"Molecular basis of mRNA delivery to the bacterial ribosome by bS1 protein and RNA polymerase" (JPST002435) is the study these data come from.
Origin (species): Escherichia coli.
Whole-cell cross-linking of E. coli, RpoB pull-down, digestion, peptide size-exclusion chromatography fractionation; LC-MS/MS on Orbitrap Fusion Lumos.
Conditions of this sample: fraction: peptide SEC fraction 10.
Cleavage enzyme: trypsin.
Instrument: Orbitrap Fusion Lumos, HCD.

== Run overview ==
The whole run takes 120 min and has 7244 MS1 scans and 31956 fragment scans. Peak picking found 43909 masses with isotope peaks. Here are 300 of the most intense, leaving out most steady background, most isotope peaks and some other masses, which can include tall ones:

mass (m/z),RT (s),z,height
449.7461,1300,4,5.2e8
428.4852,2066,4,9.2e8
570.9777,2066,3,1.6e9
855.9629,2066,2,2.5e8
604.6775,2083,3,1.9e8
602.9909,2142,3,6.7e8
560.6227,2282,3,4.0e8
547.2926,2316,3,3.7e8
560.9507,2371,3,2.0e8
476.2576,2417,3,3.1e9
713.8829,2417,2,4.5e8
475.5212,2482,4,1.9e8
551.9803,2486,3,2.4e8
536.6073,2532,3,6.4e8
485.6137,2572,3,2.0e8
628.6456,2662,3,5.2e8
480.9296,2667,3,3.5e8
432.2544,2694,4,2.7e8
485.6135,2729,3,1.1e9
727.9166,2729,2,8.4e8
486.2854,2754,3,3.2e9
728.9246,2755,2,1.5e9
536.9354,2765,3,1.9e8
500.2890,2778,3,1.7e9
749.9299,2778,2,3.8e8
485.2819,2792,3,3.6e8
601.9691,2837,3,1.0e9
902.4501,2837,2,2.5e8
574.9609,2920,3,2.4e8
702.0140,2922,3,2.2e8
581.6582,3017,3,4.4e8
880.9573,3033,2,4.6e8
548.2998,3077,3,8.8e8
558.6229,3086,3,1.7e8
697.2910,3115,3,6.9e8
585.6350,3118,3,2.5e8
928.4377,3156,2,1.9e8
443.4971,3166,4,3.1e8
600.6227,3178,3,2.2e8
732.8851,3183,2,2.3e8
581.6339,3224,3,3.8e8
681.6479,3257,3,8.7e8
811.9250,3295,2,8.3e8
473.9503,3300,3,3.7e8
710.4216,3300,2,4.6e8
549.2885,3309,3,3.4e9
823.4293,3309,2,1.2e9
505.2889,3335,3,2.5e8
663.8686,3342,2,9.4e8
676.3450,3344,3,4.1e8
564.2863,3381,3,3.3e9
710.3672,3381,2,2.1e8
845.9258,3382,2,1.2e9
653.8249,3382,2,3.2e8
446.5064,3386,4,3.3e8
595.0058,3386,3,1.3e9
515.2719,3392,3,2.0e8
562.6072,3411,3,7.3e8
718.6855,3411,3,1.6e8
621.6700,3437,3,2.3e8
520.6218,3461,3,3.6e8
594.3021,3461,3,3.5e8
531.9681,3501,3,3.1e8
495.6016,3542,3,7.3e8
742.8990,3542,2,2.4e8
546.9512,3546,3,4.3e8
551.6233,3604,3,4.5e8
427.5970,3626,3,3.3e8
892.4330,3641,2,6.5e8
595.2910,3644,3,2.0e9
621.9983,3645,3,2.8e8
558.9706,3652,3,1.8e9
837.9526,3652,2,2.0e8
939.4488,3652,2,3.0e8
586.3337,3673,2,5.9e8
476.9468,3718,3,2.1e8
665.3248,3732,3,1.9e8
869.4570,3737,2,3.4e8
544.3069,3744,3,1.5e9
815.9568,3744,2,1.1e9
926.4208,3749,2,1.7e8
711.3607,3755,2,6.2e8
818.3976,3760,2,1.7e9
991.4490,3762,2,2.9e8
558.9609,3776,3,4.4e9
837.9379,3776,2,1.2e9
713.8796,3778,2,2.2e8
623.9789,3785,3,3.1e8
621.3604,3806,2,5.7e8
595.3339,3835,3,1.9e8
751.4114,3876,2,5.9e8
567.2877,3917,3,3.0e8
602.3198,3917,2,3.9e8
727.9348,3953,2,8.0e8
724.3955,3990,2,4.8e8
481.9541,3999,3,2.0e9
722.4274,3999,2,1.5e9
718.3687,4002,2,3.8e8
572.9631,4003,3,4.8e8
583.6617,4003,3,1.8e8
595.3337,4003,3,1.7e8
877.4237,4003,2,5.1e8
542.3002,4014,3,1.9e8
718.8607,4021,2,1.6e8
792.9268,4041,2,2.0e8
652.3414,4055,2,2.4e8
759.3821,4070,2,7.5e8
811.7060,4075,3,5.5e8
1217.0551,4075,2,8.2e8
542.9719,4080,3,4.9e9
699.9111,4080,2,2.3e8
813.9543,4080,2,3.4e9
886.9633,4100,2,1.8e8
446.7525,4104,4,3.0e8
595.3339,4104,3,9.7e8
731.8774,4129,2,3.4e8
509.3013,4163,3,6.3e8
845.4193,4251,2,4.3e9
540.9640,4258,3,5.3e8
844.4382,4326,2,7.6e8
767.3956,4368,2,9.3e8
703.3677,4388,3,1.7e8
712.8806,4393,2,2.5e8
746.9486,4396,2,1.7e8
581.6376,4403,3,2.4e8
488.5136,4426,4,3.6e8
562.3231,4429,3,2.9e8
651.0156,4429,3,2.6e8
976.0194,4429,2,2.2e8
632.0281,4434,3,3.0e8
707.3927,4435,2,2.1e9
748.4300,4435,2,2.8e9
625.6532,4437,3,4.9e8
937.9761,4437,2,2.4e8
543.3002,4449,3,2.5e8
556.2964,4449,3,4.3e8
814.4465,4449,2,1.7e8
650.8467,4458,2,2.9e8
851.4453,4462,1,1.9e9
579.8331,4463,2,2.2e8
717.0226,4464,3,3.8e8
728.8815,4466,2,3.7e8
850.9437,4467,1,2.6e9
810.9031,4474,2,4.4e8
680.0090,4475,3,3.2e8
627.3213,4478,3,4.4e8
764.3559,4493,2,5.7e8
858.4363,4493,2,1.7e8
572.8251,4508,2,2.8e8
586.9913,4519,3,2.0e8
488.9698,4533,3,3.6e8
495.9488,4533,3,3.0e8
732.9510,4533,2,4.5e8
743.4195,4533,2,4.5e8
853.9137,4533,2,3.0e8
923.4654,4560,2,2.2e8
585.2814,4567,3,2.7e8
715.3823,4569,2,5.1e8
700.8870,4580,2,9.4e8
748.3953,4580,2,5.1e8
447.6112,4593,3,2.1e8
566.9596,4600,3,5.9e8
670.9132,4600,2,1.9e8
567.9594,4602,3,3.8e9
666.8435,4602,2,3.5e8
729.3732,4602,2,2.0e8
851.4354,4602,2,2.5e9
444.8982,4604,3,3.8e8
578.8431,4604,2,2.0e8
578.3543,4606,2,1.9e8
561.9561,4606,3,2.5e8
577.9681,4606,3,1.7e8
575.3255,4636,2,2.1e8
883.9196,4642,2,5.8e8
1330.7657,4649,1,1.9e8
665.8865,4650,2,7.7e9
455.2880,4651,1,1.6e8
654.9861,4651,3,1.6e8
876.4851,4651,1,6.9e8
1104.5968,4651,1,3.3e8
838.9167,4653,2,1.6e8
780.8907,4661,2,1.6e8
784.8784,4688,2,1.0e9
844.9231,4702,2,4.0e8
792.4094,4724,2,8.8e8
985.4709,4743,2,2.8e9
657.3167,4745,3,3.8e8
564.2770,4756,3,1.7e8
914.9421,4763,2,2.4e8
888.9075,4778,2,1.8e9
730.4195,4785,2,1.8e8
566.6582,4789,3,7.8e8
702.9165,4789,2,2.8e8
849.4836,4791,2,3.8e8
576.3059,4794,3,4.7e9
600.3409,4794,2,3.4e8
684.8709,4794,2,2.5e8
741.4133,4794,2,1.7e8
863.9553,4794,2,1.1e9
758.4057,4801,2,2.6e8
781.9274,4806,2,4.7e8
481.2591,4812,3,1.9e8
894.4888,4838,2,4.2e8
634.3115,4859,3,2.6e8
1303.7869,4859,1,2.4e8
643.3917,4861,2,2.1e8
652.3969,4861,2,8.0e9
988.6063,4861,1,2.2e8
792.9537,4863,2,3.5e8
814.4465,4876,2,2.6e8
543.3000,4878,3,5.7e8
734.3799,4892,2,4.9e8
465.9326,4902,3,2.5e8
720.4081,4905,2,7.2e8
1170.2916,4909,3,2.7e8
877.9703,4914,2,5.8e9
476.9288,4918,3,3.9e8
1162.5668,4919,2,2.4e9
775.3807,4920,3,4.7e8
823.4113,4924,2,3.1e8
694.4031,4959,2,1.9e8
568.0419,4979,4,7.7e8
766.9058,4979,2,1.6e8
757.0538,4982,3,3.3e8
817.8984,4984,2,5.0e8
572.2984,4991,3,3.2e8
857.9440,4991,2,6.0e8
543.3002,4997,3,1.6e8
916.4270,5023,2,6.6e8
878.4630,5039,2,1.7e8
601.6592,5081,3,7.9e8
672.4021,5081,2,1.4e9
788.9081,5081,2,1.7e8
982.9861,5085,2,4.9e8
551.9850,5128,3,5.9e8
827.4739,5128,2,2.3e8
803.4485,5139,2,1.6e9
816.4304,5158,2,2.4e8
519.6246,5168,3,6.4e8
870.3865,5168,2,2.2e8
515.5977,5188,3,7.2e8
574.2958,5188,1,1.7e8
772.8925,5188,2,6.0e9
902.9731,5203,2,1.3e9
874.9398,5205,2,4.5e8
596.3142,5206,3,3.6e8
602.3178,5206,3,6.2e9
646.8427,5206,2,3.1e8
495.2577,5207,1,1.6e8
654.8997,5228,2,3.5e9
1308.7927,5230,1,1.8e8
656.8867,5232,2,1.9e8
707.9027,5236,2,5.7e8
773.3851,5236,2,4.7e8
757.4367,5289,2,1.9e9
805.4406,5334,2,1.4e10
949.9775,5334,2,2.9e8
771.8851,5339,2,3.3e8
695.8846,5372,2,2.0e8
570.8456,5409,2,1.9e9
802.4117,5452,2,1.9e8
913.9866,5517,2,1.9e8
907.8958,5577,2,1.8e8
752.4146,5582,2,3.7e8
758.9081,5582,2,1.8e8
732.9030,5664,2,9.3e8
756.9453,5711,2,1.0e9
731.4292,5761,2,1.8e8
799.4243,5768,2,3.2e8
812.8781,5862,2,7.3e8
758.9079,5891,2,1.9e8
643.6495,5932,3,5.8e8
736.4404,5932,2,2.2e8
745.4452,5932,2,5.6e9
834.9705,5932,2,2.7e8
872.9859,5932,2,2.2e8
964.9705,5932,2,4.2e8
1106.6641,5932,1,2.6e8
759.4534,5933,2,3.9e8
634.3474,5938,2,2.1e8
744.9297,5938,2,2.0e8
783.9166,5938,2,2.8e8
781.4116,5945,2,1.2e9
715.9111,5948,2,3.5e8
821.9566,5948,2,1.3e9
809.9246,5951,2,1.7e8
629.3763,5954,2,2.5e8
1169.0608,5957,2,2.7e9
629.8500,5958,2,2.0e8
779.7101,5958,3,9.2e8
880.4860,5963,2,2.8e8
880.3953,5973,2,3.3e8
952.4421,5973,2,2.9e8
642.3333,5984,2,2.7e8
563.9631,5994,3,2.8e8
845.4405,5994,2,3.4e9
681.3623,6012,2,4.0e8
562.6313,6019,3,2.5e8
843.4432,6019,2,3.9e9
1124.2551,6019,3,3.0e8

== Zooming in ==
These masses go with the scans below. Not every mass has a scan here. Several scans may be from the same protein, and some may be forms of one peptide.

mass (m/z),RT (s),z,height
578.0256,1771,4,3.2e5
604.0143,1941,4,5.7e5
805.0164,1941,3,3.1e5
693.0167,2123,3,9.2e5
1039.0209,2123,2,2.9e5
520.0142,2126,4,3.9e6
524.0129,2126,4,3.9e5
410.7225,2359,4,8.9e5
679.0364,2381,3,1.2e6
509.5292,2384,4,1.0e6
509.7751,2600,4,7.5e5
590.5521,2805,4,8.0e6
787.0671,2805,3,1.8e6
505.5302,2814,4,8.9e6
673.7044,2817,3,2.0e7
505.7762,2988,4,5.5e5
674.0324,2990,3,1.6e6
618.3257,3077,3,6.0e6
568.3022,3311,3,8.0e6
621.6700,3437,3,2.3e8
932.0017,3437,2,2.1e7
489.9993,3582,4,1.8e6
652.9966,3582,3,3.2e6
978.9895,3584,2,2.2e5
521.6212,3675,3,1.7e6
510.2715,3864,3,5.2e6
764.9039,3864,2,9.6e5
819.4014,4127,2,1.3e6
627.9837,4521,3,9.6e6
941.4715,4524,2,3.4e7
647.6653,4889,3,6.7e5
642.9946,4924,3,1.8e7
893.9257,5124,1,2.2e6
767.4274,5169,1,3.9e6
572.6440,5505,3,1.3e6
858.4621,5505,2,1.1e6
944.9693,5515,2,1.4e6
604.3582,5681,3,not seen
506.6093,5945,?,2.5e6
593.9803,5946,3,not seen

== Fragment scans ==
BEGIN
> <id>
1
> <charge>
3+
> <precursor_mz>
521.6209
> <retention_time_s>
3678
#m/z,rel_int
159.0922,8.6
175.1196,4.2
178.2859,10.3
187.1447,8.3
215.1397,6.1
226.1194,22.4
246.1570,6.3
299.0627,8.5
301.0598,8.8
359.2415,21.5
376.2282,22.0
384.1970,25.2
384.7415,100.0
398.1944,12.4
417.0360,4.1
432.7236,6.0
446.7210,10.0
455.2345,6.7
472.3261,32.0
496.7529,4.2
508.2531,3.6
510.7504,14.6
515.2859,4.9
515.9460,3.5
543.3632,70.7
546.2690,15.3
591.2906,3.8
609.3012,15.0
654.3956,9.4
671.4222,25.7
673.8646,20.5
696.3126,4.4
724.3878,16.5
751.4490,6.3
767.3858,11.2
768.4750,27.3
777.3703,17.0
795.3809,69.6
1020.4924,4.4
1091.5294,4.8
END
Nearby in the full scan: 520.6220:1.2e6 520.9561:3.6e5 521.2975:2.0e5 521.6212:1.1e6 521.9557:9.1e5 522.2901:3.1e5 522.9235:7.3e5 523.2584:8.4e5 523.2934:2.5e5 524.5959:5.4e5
Fragment ions:
175.1196,y1
246.1570,y2
359.2415,y3
472.3261,y4
543.3632,y5
671.4222,y6
768.4750,y7
384.7415,y7(2+)
508.2531,b5
609.3012,b6
795.3809,b7
398.1944,b7(2+)
446.7210,b8(2+)
1020.4924,b9
510.7504,b9(2+)
1091.5294,b10
546.2690,b10(2+)
654.3956,y6-17
751.4490,y7-17
376.2282,y7-17(2+)
591.2906,b6-18
777.3703,b7-18
767.3858,a7
515.9460,prec-17(3+)
226.1194,internal-PQ
159.0922,imm. W
Putative peptide: GVVHDTWPQALIAR
Assignment confidence: 0.99
Source protein: PTS system galactitol-specific EIIA component (gatA, P69814)

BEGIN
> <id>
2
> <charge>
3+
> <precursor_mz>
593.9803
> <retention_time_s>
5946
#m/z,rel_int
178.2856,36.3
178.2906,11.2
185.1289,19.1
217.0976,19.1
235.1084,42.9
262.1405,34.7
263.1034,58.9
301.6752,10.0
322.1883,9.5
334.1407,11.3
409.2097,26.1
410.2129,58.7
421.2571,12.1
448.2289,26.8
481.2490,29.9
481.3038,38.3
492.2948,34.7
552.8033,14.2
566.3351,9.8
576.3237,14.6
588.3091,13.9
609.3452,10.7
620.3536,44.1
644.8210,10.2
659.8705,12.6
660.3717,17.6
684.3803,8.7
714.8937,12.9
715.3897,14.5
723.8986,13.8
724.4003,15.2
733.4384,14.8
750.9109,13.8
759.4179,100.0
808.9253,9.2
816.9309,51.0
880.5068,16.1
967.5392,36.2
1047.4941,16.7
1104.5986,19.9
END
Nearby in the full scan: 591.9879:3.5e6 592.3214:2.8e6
Fragment ions:
322.1883,y2
421.2571,y3
492.2948,y4
620.3536,y5
733.4384,y6
880.5068,y7
967.5392,y8
1104.5986,y9
552.8033,y9(2+)
609.3452,y10(2+)
659.8705,y11(2+)
723.8986,y12(2+)
759.4179,y13(2+)
816.9309,y14(2+)
263.1034,b2
334.1407,b3
1047.4941,b9
644.8210,b11(2+)
714.8937,y12-18(2+)
715.3897,y12-17(2+)
750.9109,y13-17(2+)
235.1084,a2
588.3091,prec-17(3+)
660.3717,y11(2+) iso1
724.4003,y12(2+) iso1
Putative peptide: FDAQTLHSFIQAVFR
Assignment confidence: 0.99
Source protein: Hydroxycarboxylate dehydrogenase B (hcxB, P58409)

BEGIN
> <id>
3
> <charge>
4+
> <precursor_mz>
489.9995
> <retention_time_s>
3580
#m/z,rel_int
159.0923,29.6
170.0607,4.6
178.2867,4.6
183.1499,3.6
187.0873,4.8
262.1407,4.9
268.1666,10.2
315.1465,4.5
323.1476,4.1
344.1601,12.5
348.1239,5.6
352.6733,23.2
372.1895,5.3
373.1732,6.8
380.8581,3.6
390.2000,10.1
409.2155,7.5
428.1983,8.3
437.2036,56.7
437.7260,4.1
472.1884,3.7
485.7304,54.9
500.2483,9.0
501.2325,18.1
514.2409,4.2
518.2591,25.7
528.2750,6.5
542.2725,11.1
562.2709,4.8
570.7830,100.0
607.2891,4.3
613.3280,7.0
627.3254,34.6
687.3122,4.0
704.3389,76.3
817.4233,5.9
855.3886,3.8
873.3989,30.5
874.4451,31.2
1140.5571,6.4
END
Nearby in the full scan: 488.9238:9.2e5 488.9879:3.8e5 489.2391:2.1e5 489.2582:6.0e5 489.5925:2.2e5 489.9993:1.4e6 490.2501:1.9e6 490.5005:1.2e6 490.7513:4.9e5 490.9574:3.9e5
Fragment ions:
262.1407,y2
390.2000,y3
518.2591,y4
704.3389,y5
352.6733,y5(2+)
817.4233,y6
409.2155,y6(2+)
874.4451,y7
437.7260,y7(2+)
323.1476,b3
873.3989,b8
437.2036,b8(2+)
485.7304,b9(2+)
542.2725,b10(2+)
1140.5571,b11
570.7830,b11(2+)
380.8581,b11(3+)
627.3254,b12(2+)
372.1895,y3-18
373.1732,y3-17
187.0873,y3-17(2+)
500.2483,y4-18
501.2325,y4-17
687.3122,y5-17
344.1601,y5-17(2+)
855.3886,b8-18
428.1983,b8-18(2+)
562.2709,b11-17(2+)
268.1666,internal-PLG
315.1465,internal-WQ
159.0923,imm. W
Putative peptide: GHQHANLDPLGLWQQDK
Assignment confidence: 0.99
Source protein: 2-oxoglutarate dehydrogenase E1 component (sucA, P0AFG5)

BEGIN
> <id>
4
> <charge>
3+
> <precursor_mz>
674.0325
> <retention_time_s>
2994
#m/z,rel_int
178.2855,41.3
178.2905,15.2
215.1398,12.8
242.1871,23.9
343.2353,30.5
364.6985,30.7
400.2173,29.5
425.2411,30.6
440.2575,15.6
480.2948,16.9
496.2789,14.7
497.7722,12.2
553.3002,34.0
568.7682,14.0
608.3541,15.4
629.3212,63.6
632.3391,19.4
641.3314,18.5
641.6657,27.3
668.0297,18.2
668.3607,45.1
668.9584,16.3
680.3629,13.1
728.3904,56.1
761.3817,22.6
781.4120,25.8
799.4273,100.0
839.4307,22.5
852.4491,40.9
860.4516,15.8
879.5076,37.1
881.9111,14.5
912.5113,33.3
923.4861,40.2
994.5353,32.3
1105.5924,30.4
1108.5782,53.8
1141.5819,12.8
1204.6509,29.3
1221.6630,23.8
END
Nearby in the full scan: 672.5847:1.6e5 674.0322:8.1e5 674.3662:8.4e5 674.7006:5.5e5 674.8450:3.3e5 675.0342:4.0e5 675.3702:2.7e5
Fragment ions:
343.2353,y3
480.2948,y4
608.3541,y5
879.5076,y8
440.2575,y8(2+)
994.5353,y9
497.7722,y9(2+)
1108.5782,y10
1221.6630,y11
629.3212,b5
728.3904,b6
364.6985,b6(2+)
799.4273,b7
400.2173,b7(2+)
912.5113,b8
1141.5819,b10
839.4307,b15(2+)
923.4861,y17-18(2+)
781.4120,b7-18
668.0297,prec-18(3+)
668.3607,prec-17(3+)
215.1398,internal-TL
Putative peptide: RNMINVALNN[+0.9840]GTLQHPVK
Assignment confidence: 0.99
Source protein: Small ribosomal subunit protein uS5 (rpsE, P0A7W3)

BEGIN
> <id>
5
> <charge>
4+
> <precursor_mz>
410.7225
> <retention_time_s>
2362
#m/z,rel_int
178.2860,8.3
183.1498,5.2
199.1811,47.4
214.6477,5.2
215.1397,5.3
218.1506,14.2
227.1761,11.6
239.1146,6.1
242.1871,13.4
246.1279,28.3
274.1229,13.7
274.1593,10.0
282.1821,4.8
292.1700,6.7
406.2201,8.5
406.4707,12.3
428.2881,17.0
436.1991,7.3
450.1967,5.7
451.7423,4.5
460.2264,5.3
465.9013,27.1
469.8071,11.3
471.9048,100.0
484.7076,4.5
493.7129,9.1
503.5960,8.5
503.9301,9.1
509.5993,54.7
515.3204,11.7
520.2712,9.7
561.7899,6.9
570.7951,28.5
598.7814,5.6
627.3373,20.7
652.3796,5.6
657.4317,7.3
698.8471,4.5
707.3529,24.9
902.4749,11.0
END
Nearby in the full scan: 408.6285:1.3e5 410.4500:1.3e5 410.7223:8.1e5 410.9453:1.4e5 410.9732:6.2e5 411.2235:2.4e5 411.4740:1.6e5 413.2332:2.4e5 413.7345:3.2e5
Fragment ions:
218.1506,y2
428.2881,y4
214.6477,y4(2+)
515.3204,y5
652.3796,y6
902.4749,y8
451.7423,y8(2+)
520.2712,y9(2+)
570.7951,y10(2+)
627.3373,y11(2+)
707.3529,y12(2+)
471.9048,y12(3+)
509.5993,y13(3+)
227.1761,b2
561.7899,y10-18(2+)
199.1811,a2
406.2201,prec-18(4+)
215.1397,internal-IT
239.1146,internal-TH
246.1279,internal-IC[+57.0215]-28
274.1229,internal-IC[+57.0215]
282.1821,internal-PIA
406.4707,prec-18(4+) iso1
Putative peptide: IIC[+57.0215]ITHSYHSPIAK
Assignment confidence: 0.99
Source protein: HTH-type transcriptional regulator RpiR (rpiR, P0ACS7)

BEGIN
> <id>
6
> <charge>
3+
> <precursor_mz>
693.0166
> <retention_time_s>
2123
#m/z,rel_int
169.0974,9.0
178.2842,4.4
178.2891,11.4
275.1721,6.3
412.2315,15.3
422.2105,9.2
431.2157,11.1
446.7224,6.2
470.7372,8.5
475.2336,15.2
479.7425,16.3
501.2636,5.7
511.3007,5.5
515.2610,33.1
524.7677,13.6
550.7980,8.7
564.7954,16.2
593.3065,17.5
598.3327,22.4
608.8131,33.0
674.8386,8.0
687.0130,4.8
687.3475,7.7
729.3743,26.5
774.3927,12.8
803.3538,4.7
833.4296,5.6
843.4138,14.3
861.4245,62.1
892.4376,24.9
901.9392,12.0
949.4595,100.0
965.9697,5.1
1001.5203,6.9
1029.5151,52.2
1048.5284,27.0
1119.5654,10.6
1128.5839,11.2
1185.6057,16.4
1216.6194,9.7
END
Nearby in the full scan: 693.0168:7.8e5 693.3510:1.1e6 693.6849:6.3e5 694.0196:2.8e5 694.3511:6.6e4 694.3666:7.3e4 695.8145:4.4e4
Fragment ions:
275.1721,y2
412.2315,y3
511.3007,y4
598.3327,y5
729.3743,y6
892.4376,y7
446.7224,y7(2+)
949.4595,y8
475.2336,y8(2+)
1048.5284,y9
524.7677,y9(2+)
1119.5654,y10
1216.6194,y11
608.8131,y11(2+)
774.3927,b8
861.4245,b9
431.2157,b9(2+)
479.7425,b10(2+)
1029.5151,b11
515.2610,b11(2+)
1128.5839,b12
564.7954,b12(2+)
1185.6057,b13
593.3065,b13(2+)
674.8386,b14(2+)
901.9392,b18(2+)
965.9697,b19(2+)
843.4138,b9-18
422.2105,b9-18(2+)
470.7372,b10-18(2+)
833.4296,a9
1001.5203,a11
687.0130,prec-18(3+)
687.3475,prec-17(3+)
169.0974,internal-PA
Putative peptide: YAGRPASASPAVGYMSVHQK
Assignment confidence: 0.99
Source protein: 2-oxoglutarate dehydrogenase E1 component (sucA, P0AFG5)

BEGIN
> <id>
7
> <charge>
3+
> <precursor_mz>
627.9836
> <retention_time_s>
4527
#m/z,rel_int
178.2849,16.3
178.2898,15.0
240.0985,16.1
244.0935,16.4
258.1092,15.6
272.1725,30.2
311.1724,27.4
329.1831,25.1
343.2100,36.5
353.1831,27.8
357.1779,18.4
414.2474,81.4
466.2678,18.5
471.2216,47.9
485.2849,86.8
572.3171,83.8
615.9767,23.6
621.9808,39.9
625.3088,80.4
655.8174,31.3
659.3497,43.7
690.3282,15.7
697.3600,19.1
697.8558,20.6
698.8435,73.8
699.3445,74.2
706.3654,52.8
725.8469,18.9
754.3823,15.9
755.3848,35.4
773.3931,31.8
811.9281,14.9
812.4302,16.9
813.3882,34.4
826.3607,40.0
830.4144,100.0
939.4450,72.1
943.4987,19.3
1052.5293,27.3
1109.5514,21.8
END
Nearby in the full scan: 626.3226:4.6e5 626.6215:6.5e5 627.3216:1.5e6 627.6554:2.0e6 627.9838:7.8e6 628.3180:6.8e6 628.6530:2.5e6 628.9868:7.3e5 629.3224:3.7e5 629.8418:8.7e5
Fragment ions:
272.1725,y2
343.2100,y3
414.2474,y4
485.2849,y5
572.3171,y6
659.3497,y7
773.3931,y8
830.4144,y9
943.4987,y10
706.3654,y14(2+)
244.0935,b3
357.1779,b4
471.2216,b5
826.3607,b8
939.4450,b9
1052.5293,b10
1109.5514,b11
755.3848,y8-18
813.3882,y9-17
697.3600,y14-18(2+)
697.8558,y14-17(2+)
754.3823,y15-18(2+)
329.1831,a4
621.9808,prec-18(3+)
311.1724,internal-AAAP
Putative peptide: ADGINPEELLGNSSAAAPR
Assignment confidence: 0.99
Source protein: DNA-binding protein StpA (stpA, P0ACG2)

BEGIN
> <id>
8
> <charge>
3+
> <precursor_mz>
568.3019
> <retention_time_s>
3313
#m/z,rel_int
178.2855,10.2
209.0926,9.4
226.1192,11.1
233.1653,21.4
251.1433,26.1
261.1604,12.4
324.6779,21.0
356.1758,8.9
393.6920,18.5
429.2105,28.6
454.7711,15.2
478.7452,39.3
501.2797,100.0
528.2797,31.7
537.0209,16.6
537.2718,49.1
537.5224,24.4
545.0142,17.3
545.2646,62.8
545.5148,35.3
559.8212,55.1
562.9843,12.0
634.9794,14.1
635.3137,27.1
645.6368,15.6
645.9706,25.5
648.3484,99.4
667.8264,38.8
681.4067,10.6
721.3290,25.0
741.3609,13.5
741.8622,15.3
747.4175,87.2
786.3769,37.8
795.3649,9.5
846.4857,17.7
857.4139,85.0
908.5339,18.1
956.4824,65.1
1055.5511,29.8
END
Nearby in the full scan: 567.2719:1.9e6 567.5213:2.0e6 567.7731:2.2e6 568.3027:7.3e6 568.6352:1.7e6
Fragment ions:
501.2797,y5
251.1433,y5(2+)
648.3484,y6
324.6779,y6(2+)
747.4175,y7
846.4857,y8
786.3769,b8
393.6920,b8(2+)
857.4139,b9
429.2105,b9(2+)
956.4824,b10
478.7452,b10(2+)
1055.5511,b11
528.2797,b11(2+)
356.1758,b7-18(2+)
226.1192,internal-PAG
Putative peptide: RGEDISAGAVVFPAGTR
Assignment confidence: 0.90
Source protein: Molybdopterin molybdenumtransferase (moeA, P12281)

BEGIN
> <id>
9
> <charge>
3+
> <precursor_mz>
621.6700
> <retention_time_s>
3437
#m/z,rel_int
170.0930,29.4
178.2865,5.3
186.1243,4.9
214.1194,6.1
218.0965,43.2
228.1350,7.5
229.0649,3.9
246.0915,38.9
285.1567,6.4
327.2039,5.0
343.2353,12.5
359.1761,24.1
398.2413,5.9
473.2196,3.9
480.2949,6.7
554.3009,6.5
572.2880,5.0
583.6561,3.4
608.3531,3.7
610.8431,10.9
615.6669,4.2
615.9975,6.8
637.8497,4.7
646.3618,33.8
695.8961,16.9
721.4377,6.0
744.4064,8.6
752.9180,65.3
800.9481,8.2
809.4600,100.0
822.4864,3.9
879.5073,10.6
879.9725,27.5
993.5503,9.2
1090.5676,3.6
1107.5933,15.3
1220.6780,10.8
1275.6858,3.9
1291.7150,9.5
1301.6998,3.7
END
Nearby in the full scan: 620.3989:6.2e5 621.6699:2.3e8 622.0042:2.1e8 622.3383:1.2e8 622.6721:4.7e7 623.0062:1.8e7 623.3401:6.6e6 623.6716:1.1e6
Compared with scan 4, the neutral mass is about 157.09 Da lighter. Shared peaks include scan 4's y3, y4, y5 and y8.
Fragment ions:
343.2353,y3
480.2949,y4
608.3531,y5
721.4377,y6
822.4864,y7
879.5073,y8
993.5503,y9
1107.5933,y10
554.3009,y10(2+)
1220.6780,y11
610.8431,y11(2+)
1291.7150,y12
646.3618,y12(2+)
695.8961,y13(2+)
752.9180,y14(2+)
809.4600,y15(2+)
583.6561,y16(3+)
246.0915,b2
359.1761,b3
473.2196,b4
572.2880,b5
1090.5676,y10-17
637.8497,y12-17(2+)
744.4064,y14-17(2+)
800.9481,y15-17(2+)
229.0649,b2-17
218.0965,a2
615.6669,prec-18(3+)
615.9975,prec-17(3+)
186.1243,internal-NV-28
214.1194,internal-NV
228.1350,internal-IN
285.1567,internal-NVA
327.2039,internal-INV
398.2413,internal-INVA
Putative peptide: NMINVALNNGTLQHPVK
Assignment confidence: 0.99
Source protein: Small ribosomal subunit protein uS5 (rpsE, P0A7W3)

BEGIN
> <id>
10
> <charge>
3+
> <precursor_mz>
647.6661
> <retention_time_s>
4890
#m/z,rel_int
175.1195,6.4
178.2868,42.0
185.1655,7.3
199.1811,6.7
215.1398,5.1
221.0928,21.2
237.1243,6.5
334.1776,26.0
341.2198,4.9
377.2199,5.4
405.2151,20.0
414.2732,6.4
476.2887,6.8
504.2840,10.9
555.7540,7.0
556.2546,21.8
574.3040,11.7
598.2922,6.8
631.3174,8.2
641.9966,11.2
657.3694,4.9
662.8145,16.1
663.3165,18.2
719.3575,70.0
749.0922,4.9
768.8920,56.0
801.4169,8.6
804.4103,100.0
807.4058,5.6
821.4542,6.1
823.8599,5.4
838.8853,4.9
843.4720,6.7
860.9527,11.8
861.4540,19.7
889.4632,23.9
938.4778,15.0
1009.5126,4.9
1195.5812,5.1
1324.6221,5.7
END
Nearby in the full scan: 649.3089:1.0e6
Fragment ions:
237.1243,y3(2+)
631.3174,y5
801.4169,y7
938.4778,y8
1009.5126,y9
1195.5812,y11
598.2922,y11(2+)
1324.6221,y12
662.8145,y12(2+)
719.3575,y13(2+)
768.8920,y14(2+)
804.4103,y15(2+)
860.9527,y16(2+)
574.3040,y16(3+)
889.4632,y17(2+)
221.0928,b2
334.1776,b3
405.2151,b4
504.2840,b5
807.4058,b16-18(2+)
377.2199,a4
476.2887,a5
641.9966,prec-17(3+)
341.2198,internal-GIAV
663.3165,y12(2+) iso1
861.4540,y16(2+) iso1
Putative peptide: YGIAVIEDAAHAVGTYYK
Assignment confidence: 0.99
Source protein: UDP-4-amino-4-deoxy-L-arabinose--oxoglutarate aminotransferase (arnB, Q7AC24)

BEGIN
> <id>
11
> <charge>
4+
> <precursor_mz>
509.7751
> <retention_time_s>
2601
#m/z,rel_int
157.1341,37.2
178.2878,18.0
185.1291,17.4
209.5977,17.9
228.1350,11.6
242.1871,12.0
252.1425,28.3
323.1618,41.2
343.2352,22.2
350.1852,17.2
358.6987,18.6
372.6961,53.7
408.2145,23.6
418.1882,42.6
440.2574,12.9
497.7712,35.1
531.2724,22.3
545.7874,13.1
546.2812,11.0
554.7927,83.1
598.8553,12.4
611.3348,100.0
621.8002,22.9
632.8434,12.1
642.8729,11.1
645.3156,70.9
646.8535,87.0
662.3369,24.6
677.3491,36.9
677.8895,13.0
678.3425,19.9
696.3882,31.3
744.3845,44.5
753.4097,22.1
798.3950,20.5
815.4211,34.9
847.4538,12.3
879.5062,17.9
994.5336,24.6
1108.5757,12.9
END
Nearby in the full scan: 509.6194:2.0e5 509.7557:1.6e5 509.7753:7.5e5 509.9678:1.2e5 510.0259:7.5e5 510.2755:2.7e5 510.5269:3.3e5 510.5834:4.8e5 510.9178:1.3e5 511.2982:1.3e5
Relative to scan 4, the neutral mass is about 16.00 Da heavier. Shared peaks include that scan's y3, y8, y8(2+), y9, y9(2+) and y10. Moved by the same mass, divided by the ion's charge: that scan's b5 to 645.3156, b6 to 744.3845, b6(2+) to 372.6961, b7 to 815.4211, b7(2+) to 408.2145.
Fragment ions:
343.2352,y3
879.5062,y8
440.2574,y8(2+)
994.5336,y9
497.7712,y9(2+)
1108.5757,y10
554.7927,y10(2+)
611.3348,y11(2+)
646.8535,y12(2+)
696.3882,y13(2+)
753.4097,y14(2+)
418.1882,b3
209.5977,b3(2+)
531.2724,b4
645.3156,b5
323.1618,b5(2+)
744.3845,b6
372.6961,b6(2+)
815.4211,b7
408.2145,b7(2+)
545.7874,y10-18(2+)
546.2812,y10-17(2+)
798.3950,b7-17
157.1341,internal-AL-28
185.1291,internal-AL
228.1350,internal-IN
Putative peptide: RNM[+15.9949]INVALNN[+0.9840]GTLQHPVK
Assignment confidence: 0.99
Source protein: Small ribosomal subunit protein uS5 (rpsE, P0A7W3)

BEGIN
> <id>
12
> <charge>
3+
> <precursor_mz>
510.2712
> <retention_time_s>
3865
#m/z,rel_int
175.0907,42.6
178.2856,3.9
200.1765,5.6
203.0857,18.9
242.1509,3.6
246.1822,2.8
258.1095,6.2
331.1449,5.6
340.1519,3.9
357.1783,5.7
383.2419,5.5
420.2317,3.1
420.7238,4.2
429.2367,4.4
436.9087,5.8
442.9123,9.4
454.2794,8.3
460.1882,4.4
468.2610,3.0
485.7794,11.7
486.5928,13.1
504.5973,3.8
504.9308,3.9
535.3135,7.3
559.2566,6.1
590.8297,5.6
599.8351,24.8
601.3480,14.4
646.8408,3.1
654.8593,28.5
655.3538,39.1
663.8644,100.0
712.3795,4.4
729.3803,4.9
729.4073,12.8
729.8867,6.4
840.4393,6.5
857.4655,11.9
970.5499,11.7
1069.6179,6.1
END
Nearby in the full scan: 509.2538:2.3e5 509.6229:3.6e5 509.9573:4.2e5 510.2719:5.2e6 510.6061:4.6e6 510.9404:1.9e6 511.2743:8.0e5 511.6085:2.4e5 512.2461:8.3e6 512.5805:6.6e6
Fragment ions:
246.1822,y2
383.2419,y3
454.2794,y4
601.3480,y5
729.4073,y6
857.4655,y7
429.2367,y7(2+)
970.5499,y8
485.7794,y8(2+)
1069.6179,y9
535.3135,y9(2+)
599.8351,y10(2+)
663.8644,y11(2+)
442.9123,y11(3+)
729.3803,y12(2+)
486.5928,y12(3+)
203.0857,b2
331.1449,b3
460.1882,b4
559.2566,b5
712.3795,y6-17
840.4393,y7-17
420.7238,y7-17(2+)
590.8297,y10-18(2+)
654.8593,y11-18(2+)
655.3538,y11-17(2+)
175.0907,a2
504.5973,prec-17(3+)
242.1509,internal-LQ
258.1095,internal-QE
357.1783,internal-QEV
504.9308,prec-17(3+) iso1
729.8867,y12(2+) iso1
Putative peptide: AMQEVLQQFAHVK
Assignment confidence: 0.99
Source protein: 2-oxoglutarate dehydrogenase E1 component (sucA, P0AFG5)

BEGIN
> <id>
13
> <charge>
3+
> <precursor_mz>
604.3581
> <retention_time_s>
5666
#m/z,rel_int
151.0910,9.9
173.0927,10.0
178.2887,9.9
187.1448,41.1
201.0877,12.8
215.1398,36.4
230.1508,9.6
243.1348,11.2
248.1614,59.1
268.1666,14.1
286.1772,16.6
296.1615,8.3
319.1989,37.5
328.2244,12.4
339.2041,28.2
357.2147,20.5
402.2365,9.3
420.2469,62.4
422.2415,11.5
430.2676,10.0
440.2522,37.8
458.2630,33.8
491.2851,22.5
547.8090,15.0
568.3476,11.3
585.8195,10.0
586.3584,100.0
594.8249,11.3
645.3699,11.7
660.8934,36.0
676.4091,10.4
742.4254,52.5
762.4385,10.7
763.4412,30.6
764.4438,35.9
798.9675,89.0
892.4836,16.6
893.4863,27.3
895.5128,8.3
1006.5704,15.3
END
Fragment ions:
645.3699,y6
895.5128,y8
547.8090,y10(2+)
660.8934,y12(2+)
742.4254,y13(2+)
798.9675,y14(2+)
215.1398,b2
328.2244,b3
491.2851,b4
586.3584,b5-18
187.1448,a2
268.1666,internal-VVS-18
286.1772,internal-VVS
Putative peptide: TLLYLLAQHLGQVVSR
Assignment confidence: 0.90
Source protein: Transcriptional regulatory protein CpxR (cpxR, P0AE89)

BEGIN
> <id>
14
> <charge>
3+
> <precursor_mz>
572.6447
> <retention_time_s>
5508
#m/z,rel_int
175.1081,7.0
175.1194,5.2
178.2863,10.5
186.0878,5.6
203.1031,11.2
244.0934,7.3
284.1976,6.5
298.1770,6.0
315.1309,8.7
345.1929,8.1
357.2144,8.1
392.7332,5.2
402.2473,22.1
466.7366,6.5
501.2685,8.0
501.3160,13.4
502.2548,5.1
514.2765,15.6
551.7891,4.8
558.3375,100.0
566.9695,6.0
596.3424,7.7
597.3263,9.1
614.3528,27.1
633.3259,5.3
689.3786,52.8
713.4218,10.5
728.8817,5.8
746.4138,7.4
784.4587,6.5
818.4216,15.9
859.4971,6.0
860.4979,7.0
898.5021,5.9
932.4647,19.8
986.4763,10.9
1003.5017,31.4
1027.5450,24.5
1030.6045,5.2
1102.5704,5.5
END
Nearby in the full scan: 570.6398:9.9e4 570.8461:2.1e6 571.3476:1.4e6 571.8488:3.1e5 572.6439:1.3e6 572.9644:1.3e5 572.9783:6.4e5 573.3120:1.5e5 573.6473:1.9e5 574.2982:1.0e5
Fragment ions:
175.1194,y1
402.2473,y3
501.3160,y4
558.3375,y5
689.3786,y6
345.1929,y6(2+)
818.4216,y7
932.4647,y8
466.7366,y8(2+)
1003.5017,y9
502.2548,y9(2+)
1102.5704,y10
551.7891,y10(2+)
203.1031,b2
501.2685,b5
614.3528,b6
713.4218,b7
784.4587,b8
898.5021,b9
1027.5450,b10
986.4763,y9-17
298.1770,b3-18
596.3424,b6-18
597.3263,b6-17
175.1081,a2
566.9695,prec-17(3+)
186.0878,internal-AN
244.0934,internal-NE
284.1976,internal-IVA
315.1309,internal-ANE
Putative peptide: TTLANIVANEMGVNLR
Assignment confidence: 0.99
Source protein: Holliday junction branch migration complex subunit RuvB (ruvB, P0A813)

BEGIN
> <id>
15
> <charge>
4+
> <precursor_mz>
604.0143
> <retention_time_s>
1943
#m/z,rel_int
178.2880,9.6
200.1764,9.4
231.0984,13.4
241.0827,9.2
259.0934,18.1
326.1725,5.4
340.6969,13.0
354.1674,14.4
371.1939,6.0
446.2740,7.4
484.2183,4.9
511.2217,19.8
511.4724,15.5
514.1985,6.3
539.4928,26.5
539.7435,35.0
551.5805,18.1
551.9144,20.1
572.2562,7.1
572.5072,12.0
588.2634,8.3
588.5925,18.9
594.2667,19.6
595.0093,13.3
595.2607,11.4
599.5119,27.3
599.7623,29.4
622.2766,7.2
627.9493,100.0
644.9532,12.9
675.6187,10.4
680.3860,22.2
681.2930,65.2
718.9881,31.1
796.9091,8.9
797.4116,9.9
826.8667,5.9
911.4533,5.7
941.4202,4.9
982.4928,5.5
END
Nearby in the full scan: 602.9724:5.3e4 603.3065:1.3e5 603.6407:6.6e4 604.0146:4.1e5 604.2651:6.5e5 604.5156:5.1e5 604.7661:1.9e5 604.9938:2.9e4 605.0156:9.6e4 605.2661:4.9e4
Fragment ions:
446.2740,y4
680.3860,y6
340.6969,y6(2+)
911.4533,y8
982.4928,y9
826.8667,y14(2+)
551.5805,y14(3+)
594.2667,y15(3+)
941.4202,y16(2+)
627.9493,y16(3+)
681.2930,y17(3+)
511.2217,y17(4+)
718.9881,y18(3+)
539.4928,y18(4+)
259.0934,b2
241.0827,b2-18
354.1674,b3-18
514.1985,b4-18
231.0984,a2
599.5119,prec-18(4+)
599.7623,prec-17(4+)
511.4724,y17(4+) iso1
539.7435,y18(4+) iso1
551.9144,y14(3+) iso1
Putative peptide: EELC[+57.0215]TQC[+57.0215]NHC[+57.0215]VAAC[+57.0215]PHSAIR
Assignment confidence: 0.90
Source protein: Probable pyruvate-flavodoxin oxidoreductase (ydbK, P52647)

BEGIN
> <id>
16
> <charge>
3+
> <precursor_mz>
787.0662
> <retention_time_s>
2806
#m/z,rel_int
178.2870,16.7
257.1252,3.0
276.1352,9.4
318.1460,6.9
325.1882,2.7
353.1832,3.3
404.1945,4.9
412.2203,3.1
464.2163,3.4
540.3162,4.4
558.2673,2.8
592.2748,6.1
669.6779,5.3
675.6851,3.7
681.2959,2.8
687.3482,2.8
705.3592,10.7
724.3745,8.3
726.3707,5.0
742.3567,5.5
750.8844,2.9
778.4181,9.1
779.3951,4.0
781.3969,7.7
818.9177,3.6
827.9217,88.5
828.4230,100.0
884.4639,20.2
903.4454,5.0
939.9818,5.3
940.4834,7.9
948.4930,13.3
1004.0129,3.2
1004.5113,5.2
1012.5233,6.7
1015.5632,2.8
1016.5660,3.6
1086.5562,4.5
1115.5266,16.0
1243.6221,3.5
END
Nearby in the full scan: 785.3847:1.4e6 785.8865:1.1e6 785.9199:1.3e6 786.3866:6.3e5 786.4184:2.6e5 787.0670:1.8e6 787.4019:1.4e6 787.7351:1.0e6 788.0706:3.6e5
Fragment ions:
903.4454,y7
1115.5266,y9
558.2673,y9(2+)
1243.6221,y10
750.8844,y13(2+)
779.3951,y14(2+)
827.9217,y15(2+)
884.4639,y16(2+)
948.4930,y17(2+)
1012.5233,y18(2+)
724.3745,y19(3+)
464.2163,b4
592.2748,b5
705.3592,b6
818.9177,y15-18(2+)
939.9818,y17-17(2+)
1004.0129,y18-17(2+)
318.1460,b3-18
687.3482,b6-18
781.3969,prec-17(3+)
257.1252,internal-QQ
276.1352,internal-FQ
404.1945,internal-FQQ
412.2203,internal-PGTGV
540.3162,internal-PGTGVK
828.4230,y15(2+) iso1
940.4834,y17-17(2+) iso1
1004.5113,y18-17(2+) iso1
Putative peptide: STFQQLPGTGVKPDQFHSQTR
Assignment confidence: 0.90
Source protein: 2-oxoglutarate dehydrogenase E1 component (sucA, P0AFG5)

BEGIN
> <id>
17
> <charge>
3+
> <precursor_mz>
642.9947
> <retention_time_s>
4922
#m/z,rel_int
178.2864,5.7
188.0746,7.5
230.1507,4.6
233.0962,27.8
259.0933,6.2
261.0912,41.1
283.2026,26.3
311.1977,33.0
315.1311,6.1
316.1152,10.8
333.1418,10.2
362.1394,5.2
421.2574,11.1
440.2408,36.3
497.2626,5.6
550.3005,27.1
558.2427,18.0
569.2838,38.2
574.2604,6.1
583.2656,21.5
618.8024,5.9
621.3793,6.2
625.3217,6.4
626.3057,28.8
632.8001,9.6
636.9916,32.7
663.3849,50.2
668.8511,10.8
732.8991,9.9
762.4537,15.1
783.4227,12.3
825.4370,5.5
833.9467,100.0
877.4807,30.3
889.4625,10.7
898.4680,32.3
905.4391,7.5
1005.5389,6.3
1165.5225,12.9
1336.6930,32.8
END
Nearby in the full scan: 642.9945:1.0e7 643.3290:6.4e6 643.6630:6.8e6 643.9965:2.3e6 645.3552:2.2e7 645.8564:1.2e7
Fragment ions:
421.2574,y3
550.3005,y4
663.3849,y5
762.4537,y6
877.4807,y7
1005.5389,y8
1336.6930,y11
668.8511,y11(2+)
732.8991,y12(2+)
783.4227,y13(2+)
833.9467,y14(2+)
898.4680,y15(2+)
261.0912,b2
362.1394,b3
1165.5225,b10
583.2656,b10(2+)
632.8001,b11(2+)
825.4370,y14-17(2+)
889.4625,y15-18(2+)
574.2604,b5-17
233.0962,a2
636.9916,prec-18(3+)
230.1507,internal-TK
Putative peptide: METTKPSFQDVLEFVR
Assignment confidence: 0.99
Source protein: Pole-localizer protein TmaR (tmaR, P0A8M8)

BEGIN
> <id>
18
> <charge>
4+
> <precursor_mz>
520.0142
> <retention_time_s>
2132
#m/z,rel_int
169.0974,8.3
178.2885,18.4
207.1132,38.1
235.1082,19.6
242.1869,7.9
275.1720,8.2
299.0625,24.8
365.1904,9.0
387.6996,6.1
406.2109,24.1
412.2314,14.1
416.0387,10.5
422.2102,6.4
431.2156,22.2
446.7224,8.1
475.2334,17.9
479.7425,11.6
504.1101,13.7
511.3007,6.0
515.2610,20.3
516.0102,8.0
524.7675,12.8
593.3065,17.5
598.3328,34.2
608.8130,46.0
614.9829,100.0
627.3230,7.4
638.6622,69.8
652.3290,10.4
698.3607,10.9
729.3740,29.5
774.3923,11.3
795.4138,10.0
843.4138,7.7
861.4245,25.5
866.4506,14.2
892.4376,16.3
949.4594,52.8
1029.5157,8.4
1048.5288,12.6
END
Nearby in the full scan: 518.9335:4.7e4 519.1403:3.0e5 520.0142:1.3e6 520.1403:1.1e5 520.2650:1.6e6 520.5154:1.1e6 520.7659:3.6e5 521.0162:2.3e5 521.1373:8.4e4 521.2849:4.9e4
Same neutral mass as scan 6, in a different charge state and at about the same time. The peaks in common include scan 6's y6, y7, y7(2+), y8, y8(2+), y9, y9(2+) and y11(2+).
Fragment ions:
275.1720,y2
412.2314,y3
511.3007,y4
598.3328,y5
729.3740,y6
365.1904,y6(2+)
892.4376,y7
446.7224,y7(2+)
949.4594,y8
475.2334,y8(2+)
1048.5288,y9
524.7675,y9(2+)
608.8130,y11(2+)
406.2109,y11(3+)
652.3290,y12(2+)
614.9829,y18(3+)
638.6622,y19(3+)
235.1082,b2
774.3923,b8
387.6996,b8(2+)
861.4245,b9
431.2156,b9(2+)
479.7425,b10(2+)
1029.5157,b11
515.2610,b11(2+)
593.3065,b13(2+)
843.4138,b9-18
422.2102,b9-18(2+)
207.1132,a2
169.0974,internal-PA
Putative peptide: YAGRPASASPAVGYMSVHQK
Assignment confidence: 0.99
Source protein: 2-oxoglutarate dehydrogenase E1 component (sucA, P0AFG5)

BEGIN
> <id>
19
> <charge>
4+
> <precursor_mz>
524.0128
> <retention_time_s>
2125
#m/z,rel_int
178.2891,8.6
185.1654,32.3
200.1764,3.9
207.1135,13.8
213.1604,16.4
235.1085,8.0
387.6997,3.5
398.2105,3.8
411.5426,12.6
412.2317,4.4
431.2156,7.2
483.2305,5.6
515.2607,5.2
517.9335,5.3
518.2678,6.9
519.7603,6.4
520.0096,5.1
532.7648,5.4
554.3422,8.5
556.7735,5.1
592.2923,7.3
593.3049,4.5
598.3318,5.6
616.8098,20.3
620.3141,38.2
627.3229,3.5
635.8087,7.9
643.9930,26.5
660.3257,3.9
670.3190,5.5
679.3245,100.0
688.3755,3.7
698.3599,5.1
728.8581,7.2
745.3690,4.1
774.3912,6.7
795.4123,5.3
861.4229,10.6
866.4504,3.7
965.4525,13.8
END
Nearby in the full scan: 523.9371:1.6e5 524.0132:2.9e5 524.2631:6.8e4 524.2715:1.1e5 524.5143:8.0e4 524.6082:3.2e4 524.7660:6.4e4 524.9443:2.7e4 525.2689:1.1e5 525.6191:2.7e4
Against scan 6, the neutral mass is about 15.99 Da heavier. Shared peaks include scan 6's b8, b9, b9(2+), b11(2+), b13(2+), y3 and y5. Moved by the same mass, divided by the ion's charge: scan 6's y6 to 745.3690, y8 to 965.4525, y8(2+) to 483.2305, y9(2+) to 532.7648, y11(2+) to 616.8098.
Fragment ions:
412.2317,y3
598.3318,y5
745.3690,y6
965.4525,y8
483.2305,y8(2+)
532.7648,y9(2+)
616.8098,y11(2+)
411.5426,y11(3+)
660.3257,y12(2+)
620.3141,y18(3+)
643.9930,y19(3+)
235.1085,b2
774.3912,b8
387.6997,b8(2+)
861.4229,b9
431.2156,b9(2+)
515.2607,b11(2+)
593.3049,b13(2+)
207.1135,a2
519.7603,prec-17(4+)
520.0096,prec-17(4+) iso1
Putative peptide: YAGRPASASPAVGYM[+15.9949]SVHQK
Assignment confidence: 0.99
Source protein: 2-oxoglutarate dehydrogenase E1 component (sucA, P0AFG5)

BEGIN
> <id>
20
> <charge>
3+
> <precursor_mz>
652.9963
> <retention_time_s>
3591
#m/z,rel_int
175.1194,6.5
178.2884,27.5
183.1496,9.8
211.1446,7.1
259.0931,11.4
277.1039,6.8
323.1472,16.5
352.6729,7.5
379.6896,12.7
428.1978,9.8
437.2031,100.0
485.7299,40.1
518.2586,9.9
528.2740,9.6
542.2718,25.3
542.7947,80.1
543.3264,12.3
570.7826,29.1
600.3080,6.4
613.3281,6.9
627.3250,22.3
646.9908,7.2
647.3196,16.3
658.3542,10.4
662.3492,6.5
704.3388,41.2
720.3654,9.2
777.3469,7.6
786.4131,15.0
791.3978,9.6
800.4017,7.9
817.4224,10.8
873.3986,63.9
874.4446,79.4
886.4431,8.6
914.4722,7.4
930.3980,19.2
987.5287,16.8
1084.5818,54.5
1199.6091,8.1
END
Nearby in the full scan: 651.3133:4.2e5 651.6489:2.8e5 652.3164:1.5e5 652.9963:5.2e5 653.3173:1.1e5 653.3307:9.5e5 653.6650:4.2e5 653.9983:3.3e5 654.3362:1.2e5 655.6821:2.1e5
The same neutral mass as scan 3, in a different charge state and at about the same time. Shared peaks include scan 3's b10(2+), b11(2+), b12(2+), y4, y5, y5(2+), y6 and y7.
Fragment ions:
518.2586,y4
704.3388,y5
352.6729,y5(2+)
817.4224,y6
874.4446,y7
987.5287,y8
1084.5818,y9
542.7947,y9(2+)
1199.6091,y10
600.3080,y10(2+)
323.1472,b3
379.6896,b7(2+)
873.3986,b8
437.2031,b8(2+)
485.7299,b9(2+)
542.2718,b10(2+)
570.7826,b11(2+)
627.3250,b12(2+)
720.3654,b13(2+)
800.4017,y6-17
428.1978,b8-18(2+)
646.9908,prec-18(3+)
647.3196,prec-17(3+)
183.1496,internal-PL-28
211.1446,internal-PL
Putative peptide: GHQHANLDPLGLWQQDK
Assignment confidence: 0.99
Source protein: 2-oxoglutarate dehydrogenase E1 component (sucA, P0AFG5)

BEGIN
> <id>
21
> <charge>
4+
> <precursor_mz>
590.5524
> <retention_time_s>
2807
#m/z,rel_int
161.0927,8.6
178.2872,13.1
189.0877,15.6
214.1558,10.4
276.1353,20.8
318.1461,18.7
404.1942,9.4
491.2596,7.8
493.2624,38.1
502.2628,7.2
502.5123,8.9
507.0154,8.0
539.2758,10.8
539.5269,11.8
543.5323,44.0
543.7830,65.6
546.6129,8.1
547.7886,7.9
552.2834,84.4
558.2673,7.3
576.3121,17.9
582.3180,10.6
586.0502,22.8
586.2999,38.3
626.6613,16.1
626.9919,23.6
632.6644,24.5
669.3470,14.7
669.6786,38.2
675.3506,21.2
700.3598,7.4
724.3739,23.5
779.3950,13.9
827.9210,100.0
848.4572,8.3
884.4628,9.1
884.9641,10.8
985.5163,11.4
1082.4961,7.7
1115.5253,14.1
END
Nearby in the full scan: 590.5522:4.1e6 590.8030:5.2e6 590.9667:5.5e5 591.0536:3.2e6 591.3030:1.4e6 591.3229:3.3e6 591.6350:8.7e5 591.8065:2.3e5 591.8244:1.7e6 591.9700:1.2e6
The same neutral mass as scan 16, in a different charge state and at about the same time. The peaks in common include scan 16's y9, y9(2+), y14(2+), y15(2+), y16(2+) and y19(3+).
Fragment ions:
491.2596,y4
1115.5253,y9
558.2673,y9(2+)
700.3598,y12(2+)
779.3950,y14(2+)
827.9210,y15(2+)
552.2834,y15(3+)
884.4628,y16(2+)
632.6644,y17(3+)
675.3506,y18(3+)
724.3739,y19(3+)
543.5323,y19(4+)
189.0877,b2
318.1461,b3-18
161.0927,a2
586.0502,prec-18(4+)
586.2999,prec-17(4+)
276.1353,internal-FQ
404.1942,internal-FQQ
543.7830,y19(4+) iso1
884.9641,y16(2+) iso1
Putative peptide: STFQQLPGTGVKPDQFHSQTR
Assignment confidence: 0.90
Source protein: 2-oxoglutarate dehydrogenase E1 component (sucA, P0AFG5)

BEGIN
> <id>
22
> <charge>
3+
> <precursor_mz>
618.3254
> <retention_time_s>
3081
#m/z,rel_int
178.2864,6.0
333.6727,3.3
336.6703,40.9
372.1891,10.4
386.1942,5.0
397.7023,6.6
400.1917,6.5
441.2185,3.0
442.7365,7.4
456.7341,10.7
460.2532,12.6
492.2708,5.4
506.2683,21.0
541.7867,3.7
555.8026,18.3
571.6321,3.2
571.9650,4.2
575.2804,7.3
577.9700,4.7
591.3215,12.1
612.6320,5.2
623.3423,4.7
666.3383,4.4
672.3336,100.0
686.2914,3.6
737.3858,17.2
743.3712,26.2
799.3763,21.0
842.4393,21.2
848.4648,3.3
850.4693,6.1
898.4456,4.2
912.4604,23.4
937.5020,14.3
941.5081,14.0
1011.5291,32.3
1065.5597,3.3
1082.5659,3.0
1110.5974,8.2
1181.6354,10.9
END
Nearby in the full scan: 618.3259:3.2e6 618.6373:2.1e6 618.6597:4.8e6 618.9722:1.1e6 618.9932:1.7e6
Fragment ions:
460.2532,y4
575.2804,y5
672.3336,y6
336.6703,y6(2+)
743.3712,y7
372.1891,y7(2+)
842.4393,y8
941.5081,y9
686.2914,b6
799.3763,b7
400.1917,b7(2+)
912.4604,b8
456.7341,b8(2+)
1011.5291,b9
506.2683,b9(2+)
1110.5974,b10
555.8026,b10(2+)
1181.6354,b11
591.3215,b11(2+)
Putative peptide: YAAEHNIIVVAPDTSPR
Assignment confidence: 0.99
Source protein: S-formylglutathione hydrolase FrmB (frmB, P51025)

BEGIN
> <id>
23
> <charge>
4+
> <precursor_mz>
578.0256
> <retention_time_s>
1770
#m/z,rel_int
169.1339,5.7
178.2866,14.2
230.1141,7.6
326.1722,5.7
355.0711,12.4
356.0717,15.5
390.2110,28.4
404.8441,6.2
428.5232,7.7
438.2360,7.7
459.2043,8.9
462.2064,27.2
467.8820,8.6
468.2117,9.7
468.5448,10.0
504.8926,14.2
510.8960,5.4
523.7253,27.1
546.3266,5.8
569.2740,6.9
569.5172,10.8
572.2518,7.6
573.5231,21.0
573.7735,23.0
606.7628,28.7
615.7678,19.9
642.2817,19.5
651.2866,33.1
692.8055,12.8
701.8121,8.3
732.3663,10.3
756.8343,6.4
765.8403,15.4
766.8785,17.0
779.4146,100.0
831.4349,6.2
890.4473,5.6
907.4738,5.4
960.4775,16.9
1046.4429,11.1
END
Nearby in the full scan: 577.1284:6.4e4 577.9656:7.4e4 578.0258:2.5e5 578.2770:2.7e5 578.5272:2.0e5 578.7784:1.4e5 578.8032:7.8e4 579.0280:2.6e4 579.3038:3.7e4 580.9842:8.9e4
Fragment ions:
438.2360,y3
569.2740,y4
779.4146,y6
390.2110,y6(2+)
907.4738,y7
459.2043,b8(2+)
1046.4429,b9
523.7253,b9(2+)
572.2518,b10(2+)
615.7678,b11(2+)
651.2866,b12(2+)
701.8121,b13(2+)
468.2117,b13(3+)
765.8403,b14(2+)
510.8960,b14(3+)
890.4473,y7-17
606.7628,b11-18(2+)
642.2817,b12-18(2+)
692.8055,b13-18(2+)
756.8343,b14-18(2+)
573.5231,prec-18(4+)
573.7735,prec-17(4+)
230.1141,internal-TQ
468.5448,b13(3+) iso1
Putative peptide: RHGHNEADEPSATQPLMYQK
Assignment confidence: 0.90
Source protein: 2-oxoglutarate dehydrogenase E1 component (sucA, P0AFG5)

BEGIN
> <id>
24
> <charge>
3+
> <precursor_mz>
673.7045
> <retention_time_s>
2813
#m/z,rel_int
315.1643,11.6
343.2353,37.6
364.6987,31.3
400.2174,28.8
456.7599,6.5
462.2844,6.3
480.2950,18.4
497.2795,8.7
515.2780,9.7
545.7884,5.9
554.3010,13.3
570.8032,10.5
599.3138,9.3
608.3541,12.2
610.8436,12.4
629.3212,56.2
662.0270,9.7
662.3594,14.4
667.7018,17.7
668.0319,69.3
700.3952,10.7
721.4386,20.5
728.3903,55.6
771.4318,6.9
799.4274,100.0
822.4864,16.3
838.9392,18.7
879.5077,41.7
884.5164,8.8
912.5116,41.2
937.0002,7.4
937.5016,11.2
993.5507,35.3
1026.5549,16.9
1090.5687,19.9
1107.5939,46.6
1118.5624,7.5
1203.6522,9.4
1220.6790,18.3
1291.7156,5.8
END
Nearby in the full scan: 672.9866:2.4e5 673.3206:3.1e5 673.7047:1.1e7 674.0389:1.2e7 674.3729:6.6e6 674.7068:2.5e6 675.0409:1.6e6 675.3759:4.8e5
Compared with scan 4, this peptide measures about 0.98 Da lighter. The peaks in common include that scan's b6(2+), b7, b7(2+), b8, y3, y4, y5 and y8. Moved by the same mass, divided by the ion's charge: that scan's b15(2+) to 838.9392, y9 to 993.5507, y9(2+) to 497.2795, y10 to 1107.5939, y11 to 1220.6790.
Fragment ions:
343.2353,y3
480.2950,y4
608.3541,y5
721.4386,y6
822.4864,y7
879.5077,y8
993.5507,y9
497.2795,y9(2+)
1107.5939,y10
554.3010,y10(2+)
1220.6790,y11
610.8436,y11(2+)
1291.7156,y12
515.2780,b4
629.3212,b5
315.1643,b5(2+)
728.3903,b6
364.6987,b6(2+)
799.4274,b7
400.2174,b7(2+)
912.5116,b8
456.7599,b8(2+)
1026.5549,b9
570.8032,b10(2+)
599.3138,b11(2+)
838.9392,b15(2+)
937.0002,b17(2+)
462.2844,y4-18
1090.5687,y10-17
545.7884,y10-17(2+)
1203.6522,y11-17
700.3952,a6
771.4318,a7
884.5164,a8
667.7018,prec-18(3+)
668.0319,prec-17(3+)
937.5016,b17(2+) iso1
Putative peptide: RNMINVALNNGTLQHPVK
Assignment confidence: 0.99
Source protein: Small ribosomal subunit protein uS5 (rpsE, P0A7W3)

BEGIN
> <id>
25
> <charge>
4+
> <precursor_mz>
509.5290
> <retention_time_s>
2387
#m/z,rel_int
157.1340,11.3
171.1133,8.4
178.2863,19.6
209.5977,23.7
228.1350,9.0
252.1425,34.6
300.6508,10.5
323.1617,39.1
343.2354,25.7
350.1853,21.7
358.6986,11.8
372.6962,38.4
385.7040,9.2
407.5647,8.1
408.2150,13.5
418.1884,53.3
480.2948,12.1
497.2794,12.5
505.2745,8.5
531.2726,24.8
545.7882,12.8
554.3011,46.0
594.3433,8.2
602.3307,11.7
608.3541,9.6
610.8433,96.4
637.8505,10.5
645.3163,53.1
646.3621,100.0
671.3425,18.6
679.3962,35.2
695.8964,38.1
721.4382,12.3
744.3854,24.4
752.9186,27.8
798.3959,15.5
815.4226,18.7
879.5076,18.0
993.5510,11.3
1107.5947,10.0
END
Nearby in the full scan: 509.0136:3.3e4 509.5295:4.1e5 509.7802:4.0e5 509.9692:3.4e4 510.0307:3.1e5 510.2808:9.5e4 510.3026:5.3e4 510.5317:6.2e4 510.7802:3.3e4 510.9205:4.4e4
Compared with scan 11, the neutral mass is about 0.98 Da lighter. Recurring here: scan 11's b5, b5(2+), b6, b6(2+), b7, b7(2+), y3 and y8. Moved by the same mass, divided by the ion's charge: scan 11's y9 to 993.5510, y9(2+) to 497.2794, y10 to 1107.5947, y10(2+) to 554.3011, y11(2+) to 610.8433.
Fragment ions:
343.2354,y3
480.2948,y4
608.3541,y5
721.4382,y6
879.5076,y8
993.5510,y9
497.2794,y9(2+)
1107.5947,y10
554.3011,y10(2+)
610.8433,y11(2+)
407.5647,y11(3+)
646.3621,y12(2+)
695.8964,y13(2+)
752.9186,y14(2+)
418.1884,b3
209.5977,b3(2+)
531.2726,b4
645.3163,b5
323.1617,b5(2+)
744.3854,b6
372.6962,b6(2+)
815.4226,b7
408.2150,b7(2+)
545.7882,y10-17(2+)
602.3307,y11-17(2+)
637.8505,y12-17(2+)
798.3959,b7-17
505.2745,prec-17(4+)
171.1133,internal-VA
228.1350,internal-IN
Putative peptide: RNM[+15.9949]INVALNNGTLQHPVK
Assignment confidence: 0.99
Source protein: Small ribosomal subunit protein uS5 (rpsE, P0A7W3)

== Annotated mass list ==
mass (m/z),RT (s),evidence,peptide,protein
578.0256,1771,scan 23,RHGHNEADEPSATQPLMYQK,sucA
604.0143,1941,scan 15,EELC[+57.0215]TQC[+57.0215]NHC[+57.0215]VAAC[+57.0215]PHSAIR,ydbK
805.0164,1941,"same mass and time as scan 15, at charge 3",EELC[+57.0215]TQC[+57.0215]NHC[+57.0215]VAAC[+57.0215]PHSAIR,ydbK
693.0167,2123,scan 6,YAGRPASASPAVGYMSVHQK,sucA
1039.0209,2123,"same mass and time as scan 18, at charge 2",YAGRPASASPAVGYMSVHQK,sucA
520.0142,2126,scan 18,YAGRPASASPAVGYMSVHQK,sucA
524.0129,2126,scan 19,YAGRPASASPAVGYM[+15.9949]SVHQK,sucA
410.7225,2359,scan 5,IIC[+57.0215]ITHSYHSPIAK,rpiR
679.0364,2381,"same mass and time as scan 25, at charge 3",RNM[+15.9949]INVALNNGTLQHPVK,rpsE
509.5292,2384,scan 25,RNM[+15.9949]INVALNNGTLQHPVK,rpsE
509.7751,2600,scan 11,RNM[+15.9949]INVALNN[+0.9840]GTLQHPVK,rpsE
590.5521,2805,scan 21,STFQQLPGTGVKPDQFHSQTR,sucA
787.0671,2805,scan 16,STFQQLPGTGVKPDQFHSQTR,sucA
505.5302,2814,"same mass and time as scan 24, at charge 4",RNMINVALNNGTLQHPVK,rpsE
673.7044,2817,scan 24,RNMINVALNNGTLQHPVK,rpsE
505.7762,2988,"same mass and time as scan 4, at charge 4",RNMINVALNN[+0.9840]GTLQHPVK,rpsE
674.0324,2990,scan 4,RNMINVALNN[+0.9840]GTLQHPVK,rpsE
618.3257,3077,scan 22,YAAEHNIIVVAPDTSPR,frmB
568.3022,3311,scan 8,RGEDISAGAVVFPAGTR,moeA
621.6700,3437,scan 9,NMINVALNNGTLQHPVK,rpsE
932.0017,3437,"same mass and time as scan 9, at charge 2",NMINVALNNGTLQHPVK,rpsE
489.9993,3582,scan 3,GHQHANLDPLGLWQQDK,sucA
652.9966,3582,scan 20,GHQHANLDPLGLWQQDK,sucA
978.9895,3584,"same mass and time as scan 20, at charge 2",GHQHANLDPLGLWQQDK,sucA
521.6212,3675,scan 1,GVVHDTWPQALIAR,gatA
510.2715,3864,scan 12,AMQEVLQQFAHVK,sucA
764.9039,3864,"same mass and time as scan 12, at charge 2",AMQEVLQQFAHVK,sucA
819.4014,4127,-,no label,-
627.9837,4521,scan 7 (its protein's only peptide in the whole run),ADGINPEELLGNSSAAAPR,stpA (rests on one peptide)
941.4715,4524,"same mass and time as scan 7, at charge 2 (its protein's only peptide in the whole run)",ADGINPEELLGNSSAAAPR,stpA (rests on one peptide)
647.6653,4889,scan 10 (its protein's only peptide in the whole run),YGIAVIEDAAHAVGTYYK,arnB (rests on one peptide)
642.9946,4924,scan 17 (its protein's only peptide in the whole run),METTKPSFQDVLEFVR,tmaR (rests on one peptide)
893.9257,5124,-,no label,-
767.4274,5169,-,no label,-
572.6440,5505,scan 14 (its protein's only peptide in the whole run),TTLANIVANEMGVNLR,ruvB (rests on one peptide)
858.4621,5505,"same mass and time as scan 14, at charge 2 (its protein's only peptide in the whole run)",TTLANIVANEMGVNLR,ruvB (rests on one peptide)
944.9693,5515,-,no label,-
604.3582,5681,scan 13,TLLYLLAQHLGQVVSR,cpxR
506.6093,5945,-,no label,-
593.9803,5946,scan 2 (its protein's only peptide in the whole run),FDAQTLHSFIQAVFR,hcxB (rests on one peptide)

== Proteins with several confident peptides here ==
- Scans 3, 6, 12, 16, 18, 19, 20, 21 and 23: 5 peptides of 2-oxoglutarate dehydrogenase E1 component (sucA, P0AFG5). These scans cover residues 43-63, 103-119, 457-476, 855-867 and 901-920 of its 933 residues.
- Scans 4, 9, 11, 24 and 25: 2 peptides of Small ribosomal subunit protein uS5 (rpsE, P0A7W3). These scans cover residues 69-86 of its 167 residues.